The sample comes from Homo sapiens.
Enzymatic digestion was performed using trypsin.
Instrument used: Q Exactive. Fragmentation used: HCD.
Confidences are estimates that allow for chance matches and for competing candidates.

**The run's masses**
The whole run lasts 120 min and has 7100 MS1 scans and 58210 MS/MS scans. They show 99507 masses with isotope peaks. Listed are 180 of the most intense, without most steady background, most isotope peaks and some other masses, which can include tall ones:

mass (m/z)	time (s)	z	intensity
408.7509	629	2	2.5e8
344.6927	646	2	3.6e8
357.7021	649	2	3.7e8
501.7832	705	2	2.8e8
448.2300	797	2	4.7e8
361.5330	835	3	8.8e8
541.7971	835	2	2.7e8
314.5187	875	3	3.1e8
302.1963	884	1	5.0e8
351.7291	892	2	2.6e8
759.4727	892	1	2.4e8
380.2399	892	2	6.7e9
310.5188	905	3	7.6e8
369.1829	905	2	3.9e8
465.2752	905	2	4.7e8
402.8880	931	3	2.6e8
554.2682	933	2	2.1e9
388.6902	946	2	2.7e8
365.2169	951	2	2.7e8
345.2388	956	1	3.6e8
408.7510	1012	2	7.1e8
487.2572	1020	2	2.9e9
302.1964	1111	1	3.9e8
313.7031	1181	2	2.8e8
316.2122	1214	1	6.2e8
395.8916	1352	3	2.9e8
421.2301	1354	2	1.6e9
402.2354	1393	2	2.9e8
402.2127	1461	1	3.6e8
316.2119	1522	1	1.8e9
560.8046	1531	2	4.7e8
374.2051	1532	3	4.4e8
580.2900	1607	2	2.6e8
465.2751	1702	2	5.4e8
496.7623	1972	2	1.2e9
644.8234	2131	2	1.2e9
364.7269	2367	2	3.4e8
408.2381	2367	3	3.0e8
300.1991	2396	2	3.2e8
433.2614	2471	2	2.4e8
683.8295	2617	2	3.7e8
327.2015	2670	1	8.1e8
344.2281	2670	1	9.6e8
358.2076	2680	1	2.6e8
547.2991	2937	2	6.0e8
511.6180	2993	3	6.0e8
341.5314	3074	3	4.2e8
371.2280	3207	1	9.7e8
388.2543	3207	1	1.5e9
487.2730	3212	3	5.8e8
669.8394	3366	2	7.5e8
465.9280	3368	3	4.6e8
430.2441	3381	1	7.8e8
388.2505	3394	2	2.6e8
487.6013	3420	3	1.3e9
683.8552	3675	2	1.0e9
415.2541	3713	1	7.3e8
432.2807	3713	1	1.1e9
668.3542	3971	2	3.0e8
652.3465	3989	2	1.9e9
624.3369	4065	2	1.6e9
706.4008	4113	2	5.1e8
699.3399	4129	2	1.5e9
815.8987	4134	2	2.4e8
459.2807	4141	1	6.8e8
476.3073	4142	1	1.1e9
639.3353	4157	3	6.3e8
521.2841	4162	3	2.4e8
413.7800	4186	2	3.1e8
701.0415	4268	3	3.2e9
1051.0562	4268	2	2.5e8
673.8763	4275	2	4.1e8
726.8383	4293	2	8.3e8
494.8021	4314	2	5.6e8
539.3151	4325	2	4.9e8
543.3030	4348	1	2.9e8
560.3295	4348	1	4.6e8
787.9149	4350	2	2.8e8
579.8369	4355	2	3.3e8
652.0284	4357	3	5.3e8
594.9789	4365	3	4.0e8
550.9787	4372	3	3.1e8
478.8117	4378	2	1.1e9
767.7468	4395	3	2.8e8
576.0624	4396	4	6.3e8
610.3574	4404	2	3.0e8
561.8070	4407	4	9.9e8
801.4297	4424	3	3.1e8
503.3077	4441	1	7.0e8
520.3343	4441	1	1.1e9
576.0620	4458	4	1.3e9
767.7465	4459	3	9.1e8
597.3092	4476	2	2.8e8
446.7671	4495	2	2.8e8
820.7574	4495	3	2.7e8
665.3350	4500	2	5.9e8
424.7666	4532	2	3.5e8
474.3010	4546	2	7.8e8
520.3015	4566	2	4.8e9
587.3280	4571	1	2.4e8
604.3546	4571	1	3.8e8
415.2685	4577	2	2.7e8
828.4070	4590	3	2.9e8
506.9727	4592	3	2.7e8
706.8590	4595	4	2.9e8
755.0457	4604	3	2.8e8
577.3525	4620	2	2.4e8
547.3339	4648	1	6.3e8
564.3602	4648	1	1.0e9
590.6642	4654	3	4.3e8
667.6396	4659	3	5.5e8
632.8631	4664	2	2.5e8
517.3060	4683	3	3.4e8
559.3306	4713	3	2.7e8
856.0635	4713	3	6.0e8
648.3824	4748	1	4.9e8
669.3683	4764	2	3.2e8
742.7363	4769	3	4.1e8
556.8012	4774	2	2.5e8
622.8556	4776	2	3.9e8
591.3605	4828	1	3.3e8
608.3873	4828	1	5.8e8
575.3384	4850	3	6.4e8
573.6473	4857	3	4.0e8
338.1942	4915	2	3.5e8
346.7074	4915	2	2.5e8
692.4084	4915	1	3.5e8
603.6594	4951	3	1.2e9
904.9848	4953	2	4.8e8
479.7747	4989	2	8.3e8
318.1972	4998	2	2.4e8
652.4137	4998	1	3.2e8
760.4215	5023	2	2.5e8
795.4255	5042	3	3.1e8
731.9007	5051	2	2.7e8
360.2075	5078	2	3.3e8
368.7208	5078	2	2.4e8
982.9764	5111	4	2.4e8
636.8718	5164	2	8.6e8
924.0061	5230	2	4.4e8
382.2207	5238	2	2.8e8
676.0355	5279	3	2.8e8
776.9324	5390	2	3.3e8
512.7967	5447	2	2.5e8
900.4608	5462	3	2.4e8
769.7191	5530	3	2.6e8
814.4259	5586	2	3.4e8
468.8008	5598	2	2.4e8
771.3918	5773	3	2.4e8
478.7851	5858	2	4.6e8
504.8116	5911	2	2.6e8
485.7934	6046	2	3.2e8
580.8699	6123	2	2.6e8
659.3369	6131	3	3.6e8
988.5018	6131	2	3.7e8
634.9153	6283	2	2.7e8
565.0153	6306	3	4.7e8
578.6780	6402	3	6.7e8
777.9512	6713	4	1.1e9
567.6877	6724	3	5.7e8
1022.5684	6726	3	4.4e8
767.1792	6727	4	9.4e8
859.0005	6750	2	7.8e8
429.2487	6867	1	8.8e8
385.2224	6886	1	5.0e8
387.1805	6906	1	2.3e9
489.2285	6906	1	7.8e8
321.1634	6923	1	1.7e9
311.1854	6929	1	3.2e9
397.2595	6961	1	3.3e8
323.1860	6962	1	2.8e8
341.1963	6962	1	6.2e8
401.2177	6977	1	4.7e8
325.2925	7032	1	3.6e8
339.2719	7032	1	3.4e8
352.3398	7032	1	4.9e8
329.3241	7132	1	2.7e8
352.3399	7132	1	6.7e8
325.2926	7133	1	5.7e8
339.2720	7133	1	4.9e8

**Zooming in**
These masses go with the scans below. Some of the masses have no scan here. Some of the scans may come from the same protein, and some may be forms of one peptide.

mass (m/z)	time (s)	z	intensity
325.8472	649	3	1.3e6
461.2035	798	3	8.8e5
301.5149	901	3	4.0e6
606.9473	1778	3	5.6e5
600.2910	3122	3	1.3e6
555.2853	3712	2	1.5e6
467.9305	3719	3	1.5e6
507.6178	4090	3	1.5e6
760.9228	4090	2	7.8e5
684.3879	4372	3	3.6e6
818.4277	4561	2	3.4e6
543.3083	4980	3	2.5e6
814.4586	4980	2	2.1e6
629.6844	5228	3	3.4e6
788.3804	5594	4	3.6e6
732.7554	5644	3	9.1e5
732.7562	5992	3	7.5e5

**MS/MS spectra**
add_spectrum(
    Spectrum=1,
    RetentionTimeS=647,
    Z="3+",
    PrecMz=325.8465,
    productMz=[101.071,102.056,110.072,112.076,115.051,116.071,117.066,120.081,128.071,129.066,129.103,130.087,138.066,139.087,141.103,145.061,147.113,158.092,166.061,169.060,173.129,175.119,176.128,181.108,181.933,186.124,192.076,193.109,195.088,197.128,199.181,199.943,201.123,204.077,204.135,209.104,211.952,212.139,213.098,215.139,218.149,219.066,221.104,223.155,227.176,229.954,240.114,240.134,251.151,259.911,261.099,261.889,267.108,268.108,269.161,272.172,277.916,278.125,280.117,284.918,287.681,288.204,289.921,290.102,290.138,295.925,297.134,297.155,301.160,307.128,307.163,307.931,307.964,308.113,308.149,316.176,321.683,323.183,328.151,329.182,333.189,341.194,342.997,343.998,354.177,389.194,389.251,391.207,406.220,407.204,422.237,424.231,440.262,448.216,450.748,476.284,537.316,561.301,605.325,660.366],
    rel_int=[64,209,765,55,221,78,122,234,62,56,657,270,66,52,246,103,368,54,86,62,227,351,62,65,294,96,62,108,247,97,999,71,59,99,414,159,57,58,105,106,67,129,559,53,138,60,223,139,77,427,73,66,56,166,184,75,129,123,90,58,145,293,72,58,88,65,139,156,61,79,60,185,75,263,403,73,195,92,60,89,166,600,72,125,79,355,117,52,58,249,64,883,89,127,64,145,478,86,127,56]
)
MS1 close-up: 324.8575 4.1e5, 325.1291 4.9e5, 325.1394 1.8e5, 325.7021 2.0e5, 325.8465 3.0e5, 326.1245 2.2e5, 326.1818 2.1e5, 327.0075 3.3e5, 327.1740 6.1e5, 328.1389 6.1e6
Marked peaks:
175.119: y1 +R
288.204: y2 +L
389.251: y3 +T
476.284: y4 +S
605.325: y5 +E
424.231: y6^2 +K(+114.04)
158.092: y1-17
186.124: y3-18^2
354.177: b2-17
101.071: a1
102.056: immonium E
Putative IDs:
#1 QK(+114.04)ESTLR (confidence 90%)

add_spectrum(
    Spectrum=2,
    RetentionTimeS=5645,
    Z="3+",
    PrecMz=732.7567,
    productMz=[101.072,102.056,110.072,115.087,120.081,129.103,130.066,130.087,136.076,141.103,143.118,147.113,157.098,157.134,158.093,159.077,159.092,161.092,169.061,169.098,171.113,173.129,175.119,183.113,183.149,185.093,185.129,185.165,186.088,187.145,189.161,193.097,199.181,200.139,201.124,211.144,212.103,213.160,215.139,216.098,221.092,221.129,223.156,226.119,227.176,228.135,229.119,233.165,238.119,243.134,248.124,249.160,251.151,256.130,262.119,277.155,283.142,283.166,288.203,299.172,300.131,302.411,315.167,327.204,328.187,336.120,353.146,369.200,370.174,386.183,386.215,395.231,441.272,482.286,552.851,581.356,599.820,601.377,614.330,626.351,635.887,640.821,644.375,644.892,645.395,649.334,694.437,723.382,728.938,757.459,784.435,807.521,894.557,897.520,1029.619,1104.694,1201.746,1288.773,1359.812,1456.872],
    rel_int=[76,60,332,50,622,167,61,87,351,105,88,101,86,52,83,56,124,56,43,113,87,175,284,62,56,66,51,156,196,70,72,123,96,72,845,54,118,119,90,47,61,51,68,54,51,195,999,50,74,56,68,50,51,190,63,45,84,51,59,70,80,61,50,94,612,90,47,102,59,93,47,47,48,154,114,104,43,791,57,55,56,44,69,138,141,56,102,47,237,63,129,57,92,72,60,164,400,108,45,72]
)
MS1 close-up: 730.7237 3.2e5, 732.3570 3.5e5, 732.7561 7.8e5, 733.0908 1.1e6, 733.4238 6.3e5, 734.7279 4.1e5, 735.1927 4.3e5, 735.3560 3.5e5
Marked peaks:
175.119: y1 +R
369.200: y2 +H(+57.02)
482.286: y3 +L
581.356: y4 +V
694.437: y5 +L
807.521: y6 +L
894.557: y7 +S
1104.694: y9 +PL
552.851: y9^2
1201.746: y10 +P
601.377: y10^2
1288.773: y11 +S
644.892: y11^2
1359.812: y12 +A
1456.872: y13 +P
728.938: y13^2
229.119: b2 +DI
328.187: b3 +V
441.272: b4 +I
626.351: b6 +NA
158.093: y1-17
635.887: y11-18^2
201.124: a2
141.103: internal PA-28
157.098: internal SP-28
159.077: internal AS
169.098: internal PA
183.149: internal PL-28
185.093: internal SP
185.165: internal IV-28
186.088: internal NA
199.181: internal LL-28
200.139: internal IN-28
211.144: internal PL
212.103: internal NP
213.160: internal IV
227.176: internal LL
228.135: internal IN
238.119: internal PAS-18
256.130: internal PAS
283.142: internal ANP
299.172: internal INA
300.131: internal NAN
327.204: internal VIN
370.174: internal NPAS
395.231: internal SPPL
110.072: immonium H
645.395: y11^2+i
Putative IDs:
#1 DIVINANPASPPLSLLVLH(+57.02)R (confidence 90%)

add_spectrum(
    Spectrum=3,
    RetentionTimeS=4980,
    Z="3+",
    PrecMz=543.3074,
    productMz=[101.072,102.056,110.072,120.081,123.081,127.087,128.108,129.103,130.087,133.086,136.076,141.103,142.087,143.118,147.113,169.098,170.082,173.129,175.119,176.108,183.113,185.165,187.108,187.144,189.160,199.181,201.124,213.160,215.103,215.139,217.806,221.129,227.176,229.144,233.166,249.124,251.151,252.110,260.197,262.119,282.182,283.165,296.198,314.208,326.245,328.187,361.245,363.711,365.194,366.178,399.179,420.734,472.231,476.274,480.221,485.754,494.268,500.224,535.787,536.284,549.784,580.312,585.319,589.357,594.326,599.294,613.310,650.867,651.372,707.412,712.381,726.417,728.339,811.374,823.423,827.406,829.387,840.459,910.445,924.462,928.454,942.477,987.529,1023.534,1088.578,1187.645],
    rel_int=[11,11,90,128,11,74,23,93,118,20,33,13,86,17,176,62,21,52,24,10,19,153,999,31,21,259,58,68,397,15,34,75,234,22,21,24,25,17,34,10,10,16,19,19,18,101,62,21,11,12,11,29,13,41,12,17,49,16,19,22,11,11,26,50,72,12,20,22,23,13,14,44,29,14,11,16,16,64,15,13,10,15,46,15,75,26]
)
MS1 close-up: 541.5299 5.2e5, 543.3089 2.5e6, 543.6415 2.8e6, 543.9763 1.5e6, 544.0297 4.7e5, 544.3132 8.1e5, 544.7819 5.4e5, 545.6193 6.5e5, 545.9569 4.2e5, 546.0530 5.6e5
Marked peaks:
147.113: y1 +K
260.197: y2 +I
361.245: y3 +T
476.274: y4 +D
589.357: y5 +L
726.417: y6 +H
363.711: y6^2
840.459: y7 +N
420.734: y7^2
987.529: y8 +F
494.268: y8^2
1088.578: y9 +T
1187.645: y10 +V
594.326: y10^2
650.867: y11^2 +L
707.412: y12^2 +L
215.103: b2 +DV
328.187: b3 +L
129.103: y1-18
130.087: y1-17
485.754: y8-17^2
535.787: y9-18^2
536.284: y9-17^2
585.319: y10-18^2
187.108: a2
173.129: internal VT-28
183.113: internal VT-18
185.165: internal VL-28
187.144: internal TI-28
199.181: internal LL-28
201.124: internal VT
213.160: internal VL
215.139: internal TI
221.129: internal TF-28
227.176: internal LL
249.124: internal TF
251.151: internal HL
252.110: internal NH
262.119: internal FN
296.198: internal LVT-18
314.208: internal LVT
326.245: internal VLL
365.194: internal NHL
366.178: internal HLD
399.179: internal FNH
480.221: internal NHLD
500.224: internal TFNH
110.072: immonium H
120.081: immonium F
651.372: y11^2+i
Putative IDs:
#1 DVLLVTFNHLDTIK (confidence 99%)

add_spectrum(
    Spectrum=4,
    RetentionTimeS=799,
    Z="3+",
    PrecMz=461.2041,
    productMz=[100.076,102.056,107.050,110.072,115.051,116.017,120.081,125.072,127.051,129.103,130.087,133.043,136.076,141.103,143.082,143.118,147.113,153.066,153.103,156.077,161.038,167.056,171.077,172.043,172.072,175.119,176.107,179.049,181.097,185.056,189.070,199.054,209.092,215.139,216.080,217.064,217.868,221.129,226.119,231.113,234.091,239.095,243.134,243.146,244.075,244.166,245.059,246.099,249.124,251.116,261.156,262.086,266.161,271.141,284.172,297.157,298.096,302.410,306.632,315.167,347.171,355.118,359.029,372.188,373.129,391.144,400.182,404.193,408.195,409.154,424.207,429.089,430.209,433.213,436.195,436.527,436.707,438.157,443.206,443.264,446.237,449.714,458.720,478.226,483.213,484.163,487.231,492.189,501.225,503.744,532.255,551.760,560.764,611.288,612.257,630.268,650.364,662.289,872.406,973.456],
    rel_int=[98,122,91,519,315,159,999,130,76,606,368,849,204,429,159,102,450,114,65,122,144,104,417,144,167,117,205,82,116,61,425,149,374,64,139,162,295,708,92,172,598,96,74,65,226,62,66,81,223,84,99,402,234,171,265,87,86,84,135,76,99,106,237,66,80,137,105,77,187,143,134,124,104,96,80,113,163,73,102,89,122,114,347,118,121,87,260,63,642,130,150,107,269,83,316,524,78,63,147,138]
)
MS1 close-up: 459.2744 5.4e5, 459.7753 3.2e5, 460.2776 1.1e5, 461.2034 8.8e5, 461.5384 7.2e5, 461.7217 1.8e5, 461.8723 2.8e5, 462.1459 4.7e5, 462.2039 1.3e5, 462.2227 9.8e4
Marked peaks:
147.113: y1 +K
284.172: y2 +H
501.225: y4 +GC(+57.02)
251.116: y4^2
630.268: y5 +E
872.406: y6 +K(+114.04)
436.707: y6^2
973.456: y7 +T
487.231: y7^2
560.764: y8^2 +F
611.288: y9^2 +T
262.086: b2 +C(+57.02)T
409.154: b3 +F
129.103: y1-18
130.087: y1-17
266.161: y2-18
483.213: y4-18
612.257: y5-18
306.632: y5-18^2
478.226: y7-18^2
551.760: y8-18^2
244.075: b2-18
391.144: b3-18
492.189: b4-18
133.043: a1
234.091: a2
221.129: internal TF-28
231.113: internal TF-18
249.124: internal TF
298.096: internal C(+57.02)H
355.118: internal GC(+57.02)H
372.188: internal K(+114.04)E
484.163: internal EGC(+57.02)H
102.056: immonium E
110.072: immonium H
120.081: immonium F
Putative IDs:
#1 C(+57.02)TFTK(+114.04)EGC(+57.02)HK (confidence 99%)

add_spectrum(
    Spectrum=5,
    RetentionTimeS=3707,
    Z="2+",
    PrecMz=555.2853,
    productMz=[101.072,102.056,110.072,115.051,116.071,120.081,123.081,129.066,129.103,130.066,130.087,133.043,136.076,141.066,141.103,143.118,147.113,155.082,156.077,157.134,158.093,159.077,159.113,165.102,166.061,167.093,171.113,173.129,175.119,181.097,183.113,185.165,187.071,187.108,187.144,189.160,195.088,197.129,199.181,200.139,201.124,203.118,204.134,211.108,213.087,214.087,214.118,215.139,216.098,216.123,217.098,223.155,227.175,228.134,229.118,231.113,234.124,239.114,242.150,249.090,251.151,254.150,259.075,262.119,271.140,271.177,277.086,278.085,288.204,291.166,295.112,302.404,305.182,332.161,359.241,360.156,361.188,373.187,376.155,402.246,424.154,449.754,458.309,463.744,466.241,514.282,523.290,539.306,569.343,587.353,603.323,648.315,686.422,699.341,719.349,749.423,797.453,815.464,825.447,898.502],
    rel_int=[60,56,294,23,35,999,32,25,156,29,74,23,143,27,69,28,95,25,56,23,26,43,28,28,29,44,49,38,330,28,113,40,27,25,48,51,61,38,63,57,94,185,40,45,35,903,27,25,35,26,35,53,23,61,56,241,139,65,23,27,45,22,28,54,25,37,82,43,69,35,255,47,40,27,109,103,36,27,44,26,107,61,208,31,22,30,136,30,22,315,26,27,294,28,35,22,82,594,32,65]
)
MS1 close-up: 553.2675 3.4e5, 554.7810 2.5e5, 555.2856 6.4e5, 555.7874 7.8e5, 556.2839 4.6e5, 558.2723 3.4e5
Marked peaks:
175.119: y1 +R
288.204: y2 +I
359.241: y3 +A
458.309: y4 +V
587.353: y5 +E
686.422: y6 +V
815.464: y7 +E
295.112: b2 +FM(+15.99)
424.154: b3 +E
158.093: y1-17
271.177: y2-17
569.343: y5-18
797.453: y7-18
898.502: y8-64
231.113: b2-64
360.156: b3-64
523.290: parent-64^2
376.155: internal M(+15.99)EV
102.056: immonium E
120.081: immonium F
Putative IDs:
#1 FM(+15.99)EVEVAIR (confidence 99%)

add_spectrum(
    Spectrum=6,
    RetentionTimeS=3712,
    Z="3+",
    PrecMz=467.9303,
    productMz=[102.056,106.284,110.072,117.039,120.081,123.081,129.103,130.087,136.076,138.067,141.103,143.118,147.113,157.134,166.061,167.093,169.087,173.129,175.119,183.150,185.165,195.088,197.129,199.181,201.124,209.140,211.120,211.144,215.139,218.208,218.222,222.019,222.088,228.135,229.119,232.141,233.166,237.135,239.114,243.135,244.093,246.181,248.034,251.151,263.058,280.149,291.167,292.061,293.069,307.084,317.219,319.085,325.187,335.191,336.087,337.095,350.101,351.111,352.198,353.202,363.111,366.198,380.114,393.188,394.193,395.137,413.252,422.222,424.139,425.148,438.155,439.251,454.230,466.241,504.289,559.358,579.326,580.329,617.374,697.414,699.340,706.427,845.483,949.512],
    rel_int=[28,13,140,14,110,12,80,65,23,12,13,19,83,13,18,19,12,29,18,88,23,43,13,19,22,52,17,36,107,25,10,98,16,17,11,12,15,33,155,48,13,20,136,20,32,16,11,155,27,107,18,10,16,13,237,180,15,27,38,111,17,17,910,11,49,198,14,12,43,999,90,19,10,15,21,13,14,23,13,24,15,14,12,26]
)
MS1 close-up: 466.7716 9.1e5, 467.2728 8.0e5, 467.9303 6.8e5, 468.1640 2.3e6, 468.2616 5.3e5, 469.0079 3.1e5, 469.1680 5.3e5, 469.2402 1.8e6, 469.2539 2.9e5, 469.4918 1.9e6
Marked peaks:
147.113: y1 +K
246.181: y2 +V
317.219: y3 +A
559.358: y4 +K(+114.04)
706.427: y5 +F
949.512: y7 +NE
580.329: y9^2 +PL
243.135: b2 +IE
129.103: y1-18
130.087: y1-17
215.139: a2
102.056: immonium E
120.081: immonium F
Putative IDs:
#1 IEPLNEFK(+114.04)AVK (confidence 90%)

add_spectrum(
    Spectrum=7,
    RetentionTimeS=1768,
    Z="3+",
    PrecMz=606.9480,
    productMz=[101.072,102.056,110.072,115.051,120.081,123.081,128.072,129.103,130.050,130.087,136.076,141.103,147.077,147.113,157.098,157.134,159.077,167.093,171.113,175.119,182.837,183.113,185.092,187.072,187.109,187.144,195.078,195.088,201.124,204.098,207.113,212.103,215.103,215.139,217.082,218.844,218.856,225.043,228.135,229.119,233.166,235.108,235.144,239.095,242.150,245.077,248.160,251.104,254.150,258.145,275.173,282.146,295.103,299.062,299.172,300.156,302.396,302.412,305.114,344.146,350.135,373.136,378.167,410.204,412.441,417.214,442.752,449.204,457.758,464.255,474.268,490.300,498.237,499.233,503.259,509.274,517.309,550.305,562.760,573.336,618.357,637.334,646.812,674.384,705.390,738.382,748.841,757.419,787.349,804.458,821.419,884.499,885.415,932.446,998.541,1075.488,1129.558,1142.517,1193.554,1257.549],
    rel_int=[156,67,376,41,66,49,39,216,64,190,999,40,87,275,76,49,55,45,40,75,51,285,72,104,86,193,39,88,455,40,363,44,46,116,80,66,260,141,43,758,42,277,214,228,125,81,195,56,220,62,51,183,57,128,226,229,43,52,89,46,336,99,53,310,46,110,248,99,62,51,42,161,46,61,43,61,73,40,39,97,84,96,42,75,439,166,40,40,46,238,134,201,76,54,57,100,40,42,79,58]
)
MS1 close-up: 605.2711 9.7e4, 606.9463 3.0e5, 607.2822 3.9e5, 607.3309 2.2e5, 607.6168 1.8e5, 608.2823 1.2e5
Marked peaks:
147.113: y1 +K
248.160: y2 +T
490.300: y3 +K(+114.04)
637.334: y4 +M(+15.99)
738.382: y5 +T
885.415: y6 +M(+15.99)
1142.517: y8 +EQ
1257.549: y9 +D
229.119: b2 +ID
300.156: b3 +A
129.103: y1-18
130.087: y1-17
573.336: y4-64
674.384: y5-64
821.419: y6-64
498.237: y7-18^2
562.760: y8-18^2
1193.554: y9-64
787.349: y12-17^2
282.146: b3-18
201.124: a2
344.146: internal VDE
350.135: internal DAY
373.136: internal DEQ
378.167: internal YVD
449.204: internal DAYV
101.072: immonium Q
102.056: immonium E
136.076: immonium Y
Putative IDs:
#1 IDAYVDEQM(+15.99)TM(+15.99)K(+114.04)TK (confidence 99%)

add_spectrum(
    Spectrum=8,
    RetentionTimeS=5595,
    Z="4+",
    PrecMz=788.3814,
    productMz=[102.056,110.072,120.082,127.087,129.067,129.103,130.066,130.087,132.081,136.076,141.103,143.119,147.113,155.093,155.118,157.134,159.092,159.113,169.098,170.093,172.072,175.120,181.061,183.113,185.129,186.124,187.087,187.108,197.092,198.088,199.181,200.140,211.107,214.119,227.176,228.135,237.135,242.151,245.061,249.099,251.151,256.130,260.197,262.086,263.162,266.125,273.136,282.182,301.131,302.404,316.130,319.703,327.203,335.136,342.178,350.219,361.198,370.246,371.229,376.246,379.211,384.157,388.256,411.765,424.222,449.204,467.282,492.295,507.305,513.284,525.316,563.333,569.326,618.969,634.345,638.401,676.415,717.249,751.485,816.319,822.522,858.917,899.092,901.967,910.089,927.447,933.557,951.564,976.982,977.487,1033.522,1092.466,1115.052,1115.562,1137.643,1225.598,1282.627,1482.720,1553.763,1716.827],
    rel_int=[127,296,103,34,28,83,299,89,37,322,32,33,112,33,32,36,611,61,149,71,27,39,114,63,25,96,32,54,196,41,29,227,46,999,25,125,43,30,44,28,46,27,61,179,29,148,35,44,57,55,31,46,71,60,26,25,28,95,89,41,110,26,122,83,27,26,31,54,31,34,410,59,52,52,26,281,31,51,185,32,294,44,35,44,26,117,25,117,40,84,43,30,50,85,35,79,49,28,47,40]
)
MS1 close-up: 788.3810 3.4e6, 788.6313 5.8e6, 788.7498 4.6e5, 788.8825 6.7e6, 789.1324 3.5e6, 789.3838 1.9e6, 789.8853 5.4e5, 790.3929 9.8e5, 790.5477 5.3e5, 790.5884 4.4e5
Marked peaks:
147.113: y1 +K
260.197: y2 +L
388.256: y3 +Q
525.316: y4 +H
263.162: y4^2
638.401: y5 +I
319.703: y5^2
751.485: y6 +L
376.246: y6^2
822.522: y7 +A
411.765: y7^2
951.564: y8 +E
1137.643: y9 +W
569.326: y9^2
1482.720: y12 +DDD
1553.763: y13 +A
1716.827: y14 +Y
858.917: y14^2
927.447: y15^2 +H
976.982: y16^2 +V
1033.522: y17^2 +I
1115.052: y18^2 +Y
214.119: b2 +VN
327.203: b3 +I
129.103: y1-18
130.087: y1-17
370.246: y3-18
371.229: y3-17
507.305: y4-18
933.557: y8-18
467.282: y8-18^2
197.092: b2-17
424.222: b4-17
186.124: a2
157.134: internal AL-28
172.072: internal NG
185.129: internal AL
199.181: internal LI-28
200.140: internal NI-28
227.176: internal LI
228.135: internal NI
237.135: internal VH
242.151: internal QL
251.151: internal IH
262.086: internal NM(+15.99)
266.125: internal HQ
273.136: internal HY-28
301.131: internal HY
316.130: internal WE
335.136: internal NGY
342.178: internal NIN
350.219: internal IVH
379.211: internal IHQ
384.157: internal GYY
492.295: internal LIHQ
513.284: internal YIVH
102.056: immonium E
110.072: immonium H
136.076: immonium Y
159.092: immonium W
977.487: y16^2+i
1115.562: y18^2+i
Putative IDs:
#1 VNINM(+15.99)NGYYIVHYADDDWEALIHQLK (confidence 99%)

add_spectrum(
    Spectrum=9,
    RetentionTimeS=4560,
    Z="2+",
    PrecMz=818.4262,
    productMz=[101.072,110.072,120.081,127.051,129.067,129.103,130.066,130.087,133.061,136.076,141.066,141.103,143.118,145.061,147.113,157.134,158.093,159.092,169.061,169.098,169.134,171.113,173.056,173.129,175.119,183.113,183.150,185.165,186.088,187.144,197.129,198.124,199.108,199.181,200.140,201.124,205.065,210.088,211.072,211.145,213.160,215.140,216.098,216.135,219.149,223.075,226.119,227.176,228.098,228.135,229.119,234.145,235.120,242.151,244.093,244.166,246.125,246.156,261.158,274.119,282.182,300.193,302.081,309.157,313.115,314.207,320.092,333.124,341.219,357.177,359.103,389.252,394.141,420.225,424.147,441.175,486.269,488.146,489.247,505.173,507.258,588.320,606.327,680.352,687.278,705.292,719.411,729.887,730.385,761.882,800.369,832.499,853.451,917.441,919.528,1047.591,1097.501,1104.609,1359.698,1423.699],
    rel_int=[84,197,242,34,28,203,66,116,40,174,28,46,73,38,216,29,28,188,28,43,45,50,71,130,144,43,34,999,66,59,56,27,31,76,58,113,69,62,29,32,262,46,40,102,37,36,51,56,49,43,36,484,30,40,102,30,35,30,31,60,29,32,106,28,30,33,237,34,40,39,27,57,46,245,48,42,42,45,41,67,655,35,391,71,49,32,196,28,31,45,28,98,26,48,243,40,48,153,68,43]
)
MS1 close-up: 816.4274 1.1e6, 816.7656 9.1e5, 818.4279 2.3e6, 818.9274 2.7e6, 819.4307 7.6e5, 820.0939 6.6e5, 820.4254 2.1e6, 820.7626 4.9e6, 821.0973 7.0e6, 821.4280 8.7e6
Marked peaks:
147.113: y1 +K
234.145: y2 +S
420.225: y3 +W
507.258: y4 +S
606.327: y5 +V
719.411: y6 +I
832.499: y7 +L
919.528: y8 +S
1047.591: y9 +Q
1104.609: y10 +G
1423.699: y13 +N(+0.98)GM(+15.99)
761.882: y14^2 +V
213.160: b2 +LV
917.441: b9
129.103: y1-18
130.087: y1-17
216.135: y2-18
489.247: y4-18
588.320: y5-18
1359.698: y13-64
729.887: y14-64^2
185.165: a2
300.193: a3
145.061: internal N(+0.98)G-28
158.093: internal GQ-28
173.056: internal N(+0.98)G
173.129: internal SL-28
183.113: internal SL-18
186.088: internal GQ
199.181: internal LI-28
201.124: internal SL
205.065: internal GM(+15.99)
216.098: internal QS
227.176: internal LI
246.125: internal SW-28
274.119: internal SW
314.207: internal SLI
320.092: internal N(+0.98)GM(+15.99)
333.124: internal M(+15.99)GQ
486.269: internal IVSW
101.072: immonium Q
159.092: immonium W
730.385: y14-64^2+i
Putative IDs:
#1 LVN(+0.98)GM(+15.99)GQSLIVSWSK (confidence 98%)

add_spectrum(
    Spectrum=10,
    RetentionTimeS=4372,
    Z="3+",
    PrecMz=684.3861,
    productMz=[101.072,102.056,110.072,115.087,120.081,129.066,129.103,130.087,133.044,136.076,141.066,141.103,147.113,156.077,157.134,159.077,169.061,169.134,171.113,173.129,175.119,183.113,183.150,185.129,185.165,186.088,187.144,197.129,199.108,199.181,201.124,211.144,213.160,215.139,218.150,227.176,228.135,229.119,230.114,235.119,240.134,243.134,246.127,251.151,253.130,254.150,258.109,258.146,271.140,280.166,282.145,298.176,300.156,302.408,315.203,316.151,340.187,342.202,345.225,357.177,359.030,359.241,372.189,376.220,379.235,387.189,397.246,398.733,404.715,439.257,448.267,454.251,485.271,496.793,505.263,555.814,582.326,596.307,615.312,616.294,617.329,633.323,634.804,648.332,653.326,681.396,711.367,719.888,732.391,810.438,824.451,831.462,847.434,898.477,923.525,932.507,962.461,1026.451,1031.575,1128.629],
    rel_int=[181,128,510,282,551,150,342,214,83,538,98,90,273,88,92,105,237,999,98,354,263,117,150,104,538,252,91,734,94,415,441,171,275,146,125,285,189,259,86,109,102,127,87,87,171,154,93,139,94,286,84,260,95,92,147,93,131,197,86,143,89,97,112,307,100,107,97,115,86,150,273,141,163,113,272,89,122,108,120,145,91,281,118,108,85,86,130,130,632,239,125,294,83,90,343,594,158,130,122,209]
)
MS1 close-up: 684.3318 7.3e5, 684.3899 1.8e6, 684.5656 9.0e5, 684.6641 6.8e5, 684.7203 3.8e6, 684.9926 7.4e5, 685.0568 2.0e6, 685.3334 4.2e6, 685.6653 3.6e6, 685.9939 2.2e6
Marked peaks:
147.113: y1 +K
376.220: y3 +TQ
505.263: y4 +E
633.323: y5 +Q
732.391: y6 +V
831.462: y7 +V
932.507: y8 +T
1031.575: y9 +V
1128.629: y10 +P
197.129: b2 +VP
439.257: b4 +LE
681.396: b5 +K(+114.04)
810.438: b6 +E
923.525: b7 +I
129.103: y1-18
130.087: y1-17
258.146: y2-17
615.312: y5-18
616.294: y5-17
555.814: y10-18^2
169.134: a2
280.166: internal PVT-18
298.176: internal PVT
340.187: internal PLE
357.177: internal VQE
397.246: internal PVTV
485.271: internal LEK(+114.04)
582.326: internal PLEK(+114.04)
711.367: internal PLEK(+114.04)E
824.451: internal PLEK(+114.04)EI
101.072: immonium Q
102.056: immonium E
Putative IDs:
#1 VPLEK(+114.04)EIPVTVVQETQK (confidence 99%)

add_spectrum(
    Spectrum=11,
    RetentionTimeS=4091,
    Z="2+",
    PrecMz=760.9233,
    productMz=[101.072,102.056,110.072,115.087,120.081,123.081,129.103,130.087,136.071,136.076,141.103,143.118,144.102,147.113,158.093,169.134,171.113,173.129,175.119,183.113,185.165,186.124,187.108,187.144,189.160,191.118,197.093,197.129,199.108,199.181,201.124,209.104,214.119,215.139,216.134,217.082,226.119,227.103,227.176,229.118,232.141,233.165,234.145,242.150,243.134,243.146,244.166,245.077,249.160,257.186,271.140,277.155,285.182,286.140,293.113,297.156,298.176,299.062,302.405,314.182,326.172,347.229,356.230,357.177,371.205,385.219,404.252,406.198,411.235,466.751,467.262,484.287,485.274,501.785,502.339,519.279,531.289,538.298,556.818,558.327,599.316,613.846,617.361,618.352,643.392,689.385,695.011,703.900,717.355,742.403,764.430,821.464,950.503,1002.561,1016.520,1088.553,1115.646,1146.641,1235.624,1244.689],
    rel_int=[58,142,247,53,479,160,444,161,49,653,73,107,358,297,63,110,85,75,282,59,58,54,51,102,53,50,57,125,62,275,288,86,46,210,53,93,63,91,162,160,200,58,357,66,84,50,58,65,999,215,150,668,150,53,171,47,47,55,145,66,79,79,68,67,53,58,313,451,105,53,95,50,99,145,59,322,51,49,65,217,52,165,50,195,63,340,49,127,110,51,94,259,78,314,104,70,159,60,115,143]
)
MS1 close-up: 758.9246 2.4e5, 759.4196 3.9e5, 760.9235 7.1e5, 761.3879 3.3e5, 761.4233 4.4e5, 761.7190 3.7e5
Marked peaks:
147.113: y1 +K
234.145: y2 +S
347.229: y3 +L
404.252: y4 +G
618.352: y6 +VD
689.385: y7 +A
1115.646: y10 +LK(+114.04)A
558.327: y10^2
1244.689: y11 +E
277.155: b2 +LY
406.198: b3 +E
519.279: b4 +L
1002.561: b8
501.785: b8^2
129.103: y1-18
130.087: y1-17
216.134: y2-18
613.846: y11-18^2
249.160: a2
143.118: internal AV-28
171.113: internal AV
173.129: internal LS-28
183.113: internal LS-18
201.124: internal LS
215.139: internal EL-28
242.150: internal AAV
243.134: internal EL
286.140: internal AVD
293.113: internal YE
314.182: internal K(+114.04)A
356.230: internal LK(+114.04)
357.177: internal AAVD
385.219: internal K(+114.04)AA
467.262: internal ELK(+114.04)-18
484.287: internal K(+114.04)AAV
485.274: internal ELK(+114.04)
102.056: immonium E
136.076: immonium Y
Putative IDs:
#1 LYELK(+114.04)AAVDGLSK (confidence 99%)

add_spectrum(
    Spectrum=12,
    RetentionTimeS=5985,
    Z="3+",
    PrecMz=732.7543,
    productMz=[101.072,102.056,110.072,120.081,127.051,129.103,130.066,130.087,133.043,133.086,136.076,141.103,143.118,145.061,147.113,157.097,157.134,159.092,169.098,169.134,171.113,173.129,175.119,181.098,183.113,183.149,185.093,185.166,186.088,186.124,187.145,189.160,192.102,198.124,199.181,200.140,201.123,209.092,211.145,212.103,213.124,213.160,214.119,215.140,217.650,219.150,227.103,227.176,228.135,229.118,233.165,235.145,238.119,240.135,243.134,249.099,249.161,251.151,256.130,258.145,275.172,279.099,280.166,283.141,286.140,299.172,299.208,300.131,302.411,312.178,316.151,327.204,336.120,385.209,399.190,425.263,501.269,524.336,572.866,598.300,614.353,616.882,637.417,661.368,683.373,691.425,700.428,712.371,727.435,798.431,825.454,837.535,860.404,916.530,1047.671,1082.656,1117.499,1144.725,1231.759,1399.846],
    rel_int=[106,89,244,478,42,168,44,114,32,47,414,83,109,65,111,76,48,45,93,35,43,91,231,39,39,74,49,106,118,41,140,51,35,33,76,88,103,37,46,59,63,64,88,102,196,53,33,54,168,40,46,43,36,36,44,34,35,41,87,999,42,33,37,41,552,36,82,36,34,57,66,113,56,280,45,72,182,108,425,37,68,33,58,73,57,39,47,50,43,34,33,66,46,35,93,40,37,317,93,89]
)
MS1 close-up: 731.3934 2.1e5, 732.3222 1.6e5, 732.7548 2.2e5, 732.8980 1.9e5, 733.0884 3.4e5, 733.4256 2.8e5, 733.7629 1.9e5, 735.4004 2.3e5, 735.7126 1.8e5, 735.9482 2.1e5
Marked peaks:
175.119: y1 +R
312.178: y2 +H
425.263: y3 +L
524.336: y4 +V
637.417: y5 +L
837.535: y7 +SL
1047.671: y9 +PL
1144.725: y10 +P
572.866: y10^2
1231.759: y11 +S
1399.846: y13 +PA
700.428: y13^2
286.140: b2 +(+57.02)-DI
385.209: b3 +V
683.373: b6 +INA
691.425: y13-18^2
145.061: a1
258.145: a2
238.119: internal PAS-18
256.130: internal PAS
283.141: internal ANP
299.172: internal INA
300.131: internal NAN
327.204: internal VIN
110.072: immonium H
Putative IDs:
#1 (+57.02)-DIVINANPASPPLSLLVLHR (confidence 65%)

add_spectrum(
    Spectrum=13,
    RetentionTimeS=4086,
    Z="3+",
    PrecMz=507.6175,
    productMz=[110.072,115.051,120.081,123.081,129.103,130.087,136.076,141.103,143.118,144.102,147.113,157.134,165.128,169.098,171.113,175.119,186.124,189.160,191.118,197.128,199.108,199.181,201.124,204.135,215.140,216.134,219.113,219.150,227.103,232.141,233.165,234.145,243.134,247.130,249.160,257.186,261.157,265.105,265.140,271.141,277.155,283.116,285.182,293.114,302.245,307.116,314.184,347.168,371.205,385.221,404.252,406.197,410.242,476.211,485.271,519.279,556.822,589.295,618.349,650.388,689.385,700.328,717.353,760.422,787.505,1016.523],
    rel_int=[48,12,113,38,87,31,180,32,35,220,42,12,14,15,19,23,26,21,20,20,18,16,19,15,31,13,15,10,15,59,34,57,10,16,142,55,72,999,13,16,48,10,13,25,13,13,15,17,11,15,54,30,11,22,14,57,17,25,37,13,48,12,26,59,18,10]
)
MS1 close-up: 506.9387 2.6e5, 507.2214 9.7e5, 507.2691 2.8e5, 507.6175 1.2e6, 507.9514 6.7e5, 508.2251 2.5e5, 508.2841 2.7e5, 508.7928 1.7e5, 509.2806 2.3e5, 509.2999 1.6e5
The same neutral mass as scan 11, at another charge and at about the same time. Shared peaks include that scan's b2, b3, b4, y1, y2, y4, y6 and y7.
Marked peaks:
147.113: y1 +K
234.145: y2 +S
404.252: y4 +GL
618.349: y6 +VD
689.385: y7 +A
760.422: y8 +A
277.155: b2 +LY
406.197: b3 +E
519.279: b4 +L
129.103: y1-18
130.087: y1-17
216.134: y2-18
249.160: a2
385.221: internal K(+114.04)AA
485.271: internal ELK(+114.04)
136.076: immonium Y
Putative IDs:
#1 LYELK(+114.04)AAVDGLSK (confidence 99%)

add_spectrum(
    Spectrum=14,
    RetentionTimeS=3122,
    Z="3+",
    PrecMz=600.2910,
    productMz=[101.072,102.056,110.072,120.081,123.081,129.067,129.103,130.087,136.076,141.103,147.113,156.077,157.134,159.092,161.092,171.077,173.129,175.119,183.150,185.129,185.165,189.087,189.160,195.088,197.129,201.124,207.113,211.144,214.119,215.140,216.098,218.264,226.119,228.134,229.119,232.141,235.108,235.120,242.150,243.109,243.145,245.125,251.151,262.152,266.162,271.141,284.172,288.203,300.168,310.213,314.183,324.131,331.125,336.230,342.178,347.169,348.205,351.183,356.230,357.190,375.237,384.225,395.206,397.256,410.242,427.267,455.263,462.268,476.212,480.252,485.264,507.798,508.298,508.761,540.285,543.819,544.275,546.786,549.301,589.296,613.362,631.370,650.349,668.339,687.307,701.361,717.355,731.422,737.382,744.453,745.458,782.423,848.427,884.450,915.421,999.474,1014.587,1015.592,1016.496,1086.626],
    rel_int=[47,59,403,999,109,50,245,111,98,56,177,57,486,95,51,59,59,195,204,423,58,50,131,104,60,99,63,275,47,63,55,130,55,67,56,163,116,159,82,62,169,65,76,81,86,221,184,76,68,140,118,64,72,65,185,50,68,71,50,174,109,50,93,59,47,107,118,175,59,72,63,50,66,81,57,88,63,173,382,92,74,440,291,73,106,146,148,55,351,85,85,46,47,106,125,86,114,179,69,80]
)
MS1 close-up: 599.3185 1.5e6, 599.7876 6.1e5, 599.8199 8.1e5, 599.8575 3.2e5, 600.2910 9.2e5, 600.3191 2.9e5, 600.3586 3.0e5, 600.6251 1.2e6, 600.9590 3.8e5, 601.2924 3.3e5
Marked peaks:
175.119: y1 +R
262.152: y2 +S
375.237: y3 +L
462.268: y4 +S
549.301: y5 +S
650.349: y6 +T
737.382: y7 +S
884.450: y8 +F
999.474: y9 +D
357.190: b2 +NK(+114.04)
687.307: b5 +TND
915.421: b7 +LD
245.125: y2-17
331.125: internal TND
120.081: immonium F
Putative IDs:
#1 NK(+114.04)TNDLDFSTSSLSR (confidence 99%)

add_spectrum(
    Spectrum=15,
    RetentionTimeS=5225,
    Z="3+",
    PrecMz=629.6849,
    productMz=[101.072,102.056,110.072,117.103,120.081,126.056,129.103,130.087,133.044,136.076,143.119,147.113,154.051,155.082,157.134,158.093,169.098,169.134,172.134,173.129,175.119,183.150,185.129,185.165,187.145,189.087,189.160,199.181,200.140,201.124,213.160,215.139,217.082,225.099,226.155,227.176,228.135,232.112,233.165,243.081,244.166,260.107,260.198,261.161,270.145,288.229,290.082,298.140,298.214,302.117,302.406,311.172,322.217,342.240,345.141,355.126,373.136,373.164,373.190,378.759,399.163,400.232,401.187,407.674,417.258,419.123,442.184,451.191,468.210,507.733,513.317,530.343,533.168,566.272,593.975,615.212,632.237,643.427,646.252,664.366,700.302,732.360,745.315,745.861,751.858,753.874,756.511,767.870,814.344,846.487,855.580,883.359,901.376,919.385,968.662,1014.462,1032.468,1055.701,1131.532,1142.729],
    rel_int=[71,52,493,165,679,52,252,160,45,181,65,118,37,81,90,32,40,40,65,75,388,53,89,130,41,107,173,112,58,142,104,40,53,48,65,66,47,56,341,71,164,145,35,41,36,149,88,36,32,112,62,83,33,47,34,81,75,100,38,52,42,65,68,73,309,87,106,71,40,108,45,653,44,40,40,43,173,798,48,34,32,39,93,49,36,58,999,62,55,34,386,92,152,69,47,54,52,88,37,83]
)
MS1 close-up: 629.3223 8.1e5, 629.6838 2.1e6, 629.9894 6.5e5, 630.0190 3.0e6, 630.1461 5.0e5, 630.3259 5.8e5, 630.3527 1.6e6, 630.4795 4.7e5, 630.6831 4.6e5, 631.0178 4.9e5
Marked peaks:
175.119: y1 +R
417.258: y2 +K(+114.04)
530.343: y3 +L
643.427: y4 +L
322.217: y4^2
756.511: y5 +L
378.759: y5^2
855.580: y6 +V
968.662: y7 +L
1055.701: y8 +S
1142.729: y9 +S
260.107: b2 +VC(+57.02)
632.237: b5 +EEN
745.315: b6 +L
919.385: b8 +SS
1032.468: b9 +L
1131.532: b10 +V
158.093: y1-17
400.232: y2-17
513.317: y3-17
615.212: b5-17
814.344: b7-18
901.376: b8-18
1014.462: b9-18
232.112: a2
173.129: internal LS-28
185.165: internal LV-28
199.181: internal LL-28
200.140: internal NL-28
201.124: internal LS
213.160: internal LV
227.176: internal LL
228.135: internal NL
290.082: internal C(+57.02)E
355.126: internal EEN-18
373.136: internal EEN
419.123: internal C(+57.02)EE
533.168: internal C(+57.02)EEN
102.056: immonium E
133.044: immonium C(cam)
Putative IDs:
#1 VC(+57.02)EENLSSLVLLLK(+114.04)R (confidence 99%)

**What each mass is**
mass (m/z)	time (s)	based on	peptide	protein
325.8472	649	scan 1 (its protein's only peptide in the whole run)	QK(+114.04)ESTLR	EME1 (rests on one peptide)
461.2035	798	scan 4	C(+57.02)TFTK(+114.04)EGC(+57.02)HK	LNPEP
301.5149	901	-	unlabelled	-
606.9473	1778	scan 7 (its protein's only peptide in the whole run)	IDAYVDEQM(+15.99)TM(+15.99)K(+114.04)TK	FAM193A (rests on one peptide)
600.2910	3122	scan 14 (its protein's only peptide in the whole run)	NK(+114.04)TNDLDFSTSSLSR	ZMYM5 (rests on one peptide)
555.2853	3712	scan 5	FM(+15.99)EVEVAIR	XPOT
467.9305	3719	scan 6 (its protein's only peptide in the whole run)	IEPLNEFK(+114.04)AVK	DPY19L2P1 (rests on one peptide)
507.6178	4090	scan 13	LYELK(+114.04)AAVDGLSK	AIMP2
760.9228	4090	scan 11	LYELK(+114.04)AAVDGLSK	AIMP2
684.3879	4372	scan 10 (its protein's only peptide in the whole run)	VPLEK(+114.04)EIPVTVVQETQK	SENP1 (rests on one peptide)
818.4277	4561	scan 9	LVN(+0.98)GM(+15.99)GQSLIVSWSK	XPOT
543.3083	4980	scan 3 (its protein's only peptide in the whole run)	DVLLVTFNHLDTIK	OSCP1 (rests on one peptide)
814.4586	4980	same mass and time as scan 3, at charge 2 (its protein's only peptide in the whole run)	DVLLVTFNHLDTIK	OSCP1 (rests on one peptide)
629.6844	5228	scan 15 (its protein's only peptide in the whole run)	VC(+57.02)EENLSSLVLLLK(+114.04)R	DQX1 (rests on one peptide)
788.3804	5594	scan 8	VNINM(+15.99)NGYYIVHYADDDWEALIHQLK	LNPEP
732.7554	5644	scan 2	DIVINANPASPPLSLLVLH(+57.02)R	AIMP2
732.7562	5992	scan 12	(+57.02)-DIVINANPASPPLSLLVLHR (uncertain)	AIMP2, if the peptide is right

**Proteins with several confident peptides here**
- Scans 2, 11 and 13: 2 peptides of Aminoacyl tRNA synthase complex-interacting multifunctional protein 2 (AIMP2, Q13155). These scans cover residues 66-78 and 121-140 of its 320 residues. Scan 12 may belong here too.
- Scans 4 and 8: 2 peptides of Leucyl-cystinyl aminopeptidase (LNPEP, Q9UIQ6). These scans cover residues 134-143 and 692-717 of its 1025 residues.
- Scans 5 and 9: 2 peptides of Exportin-T (XPOT, O43592). These scans cover residues 294-308 and 443-451 of its 962 residues.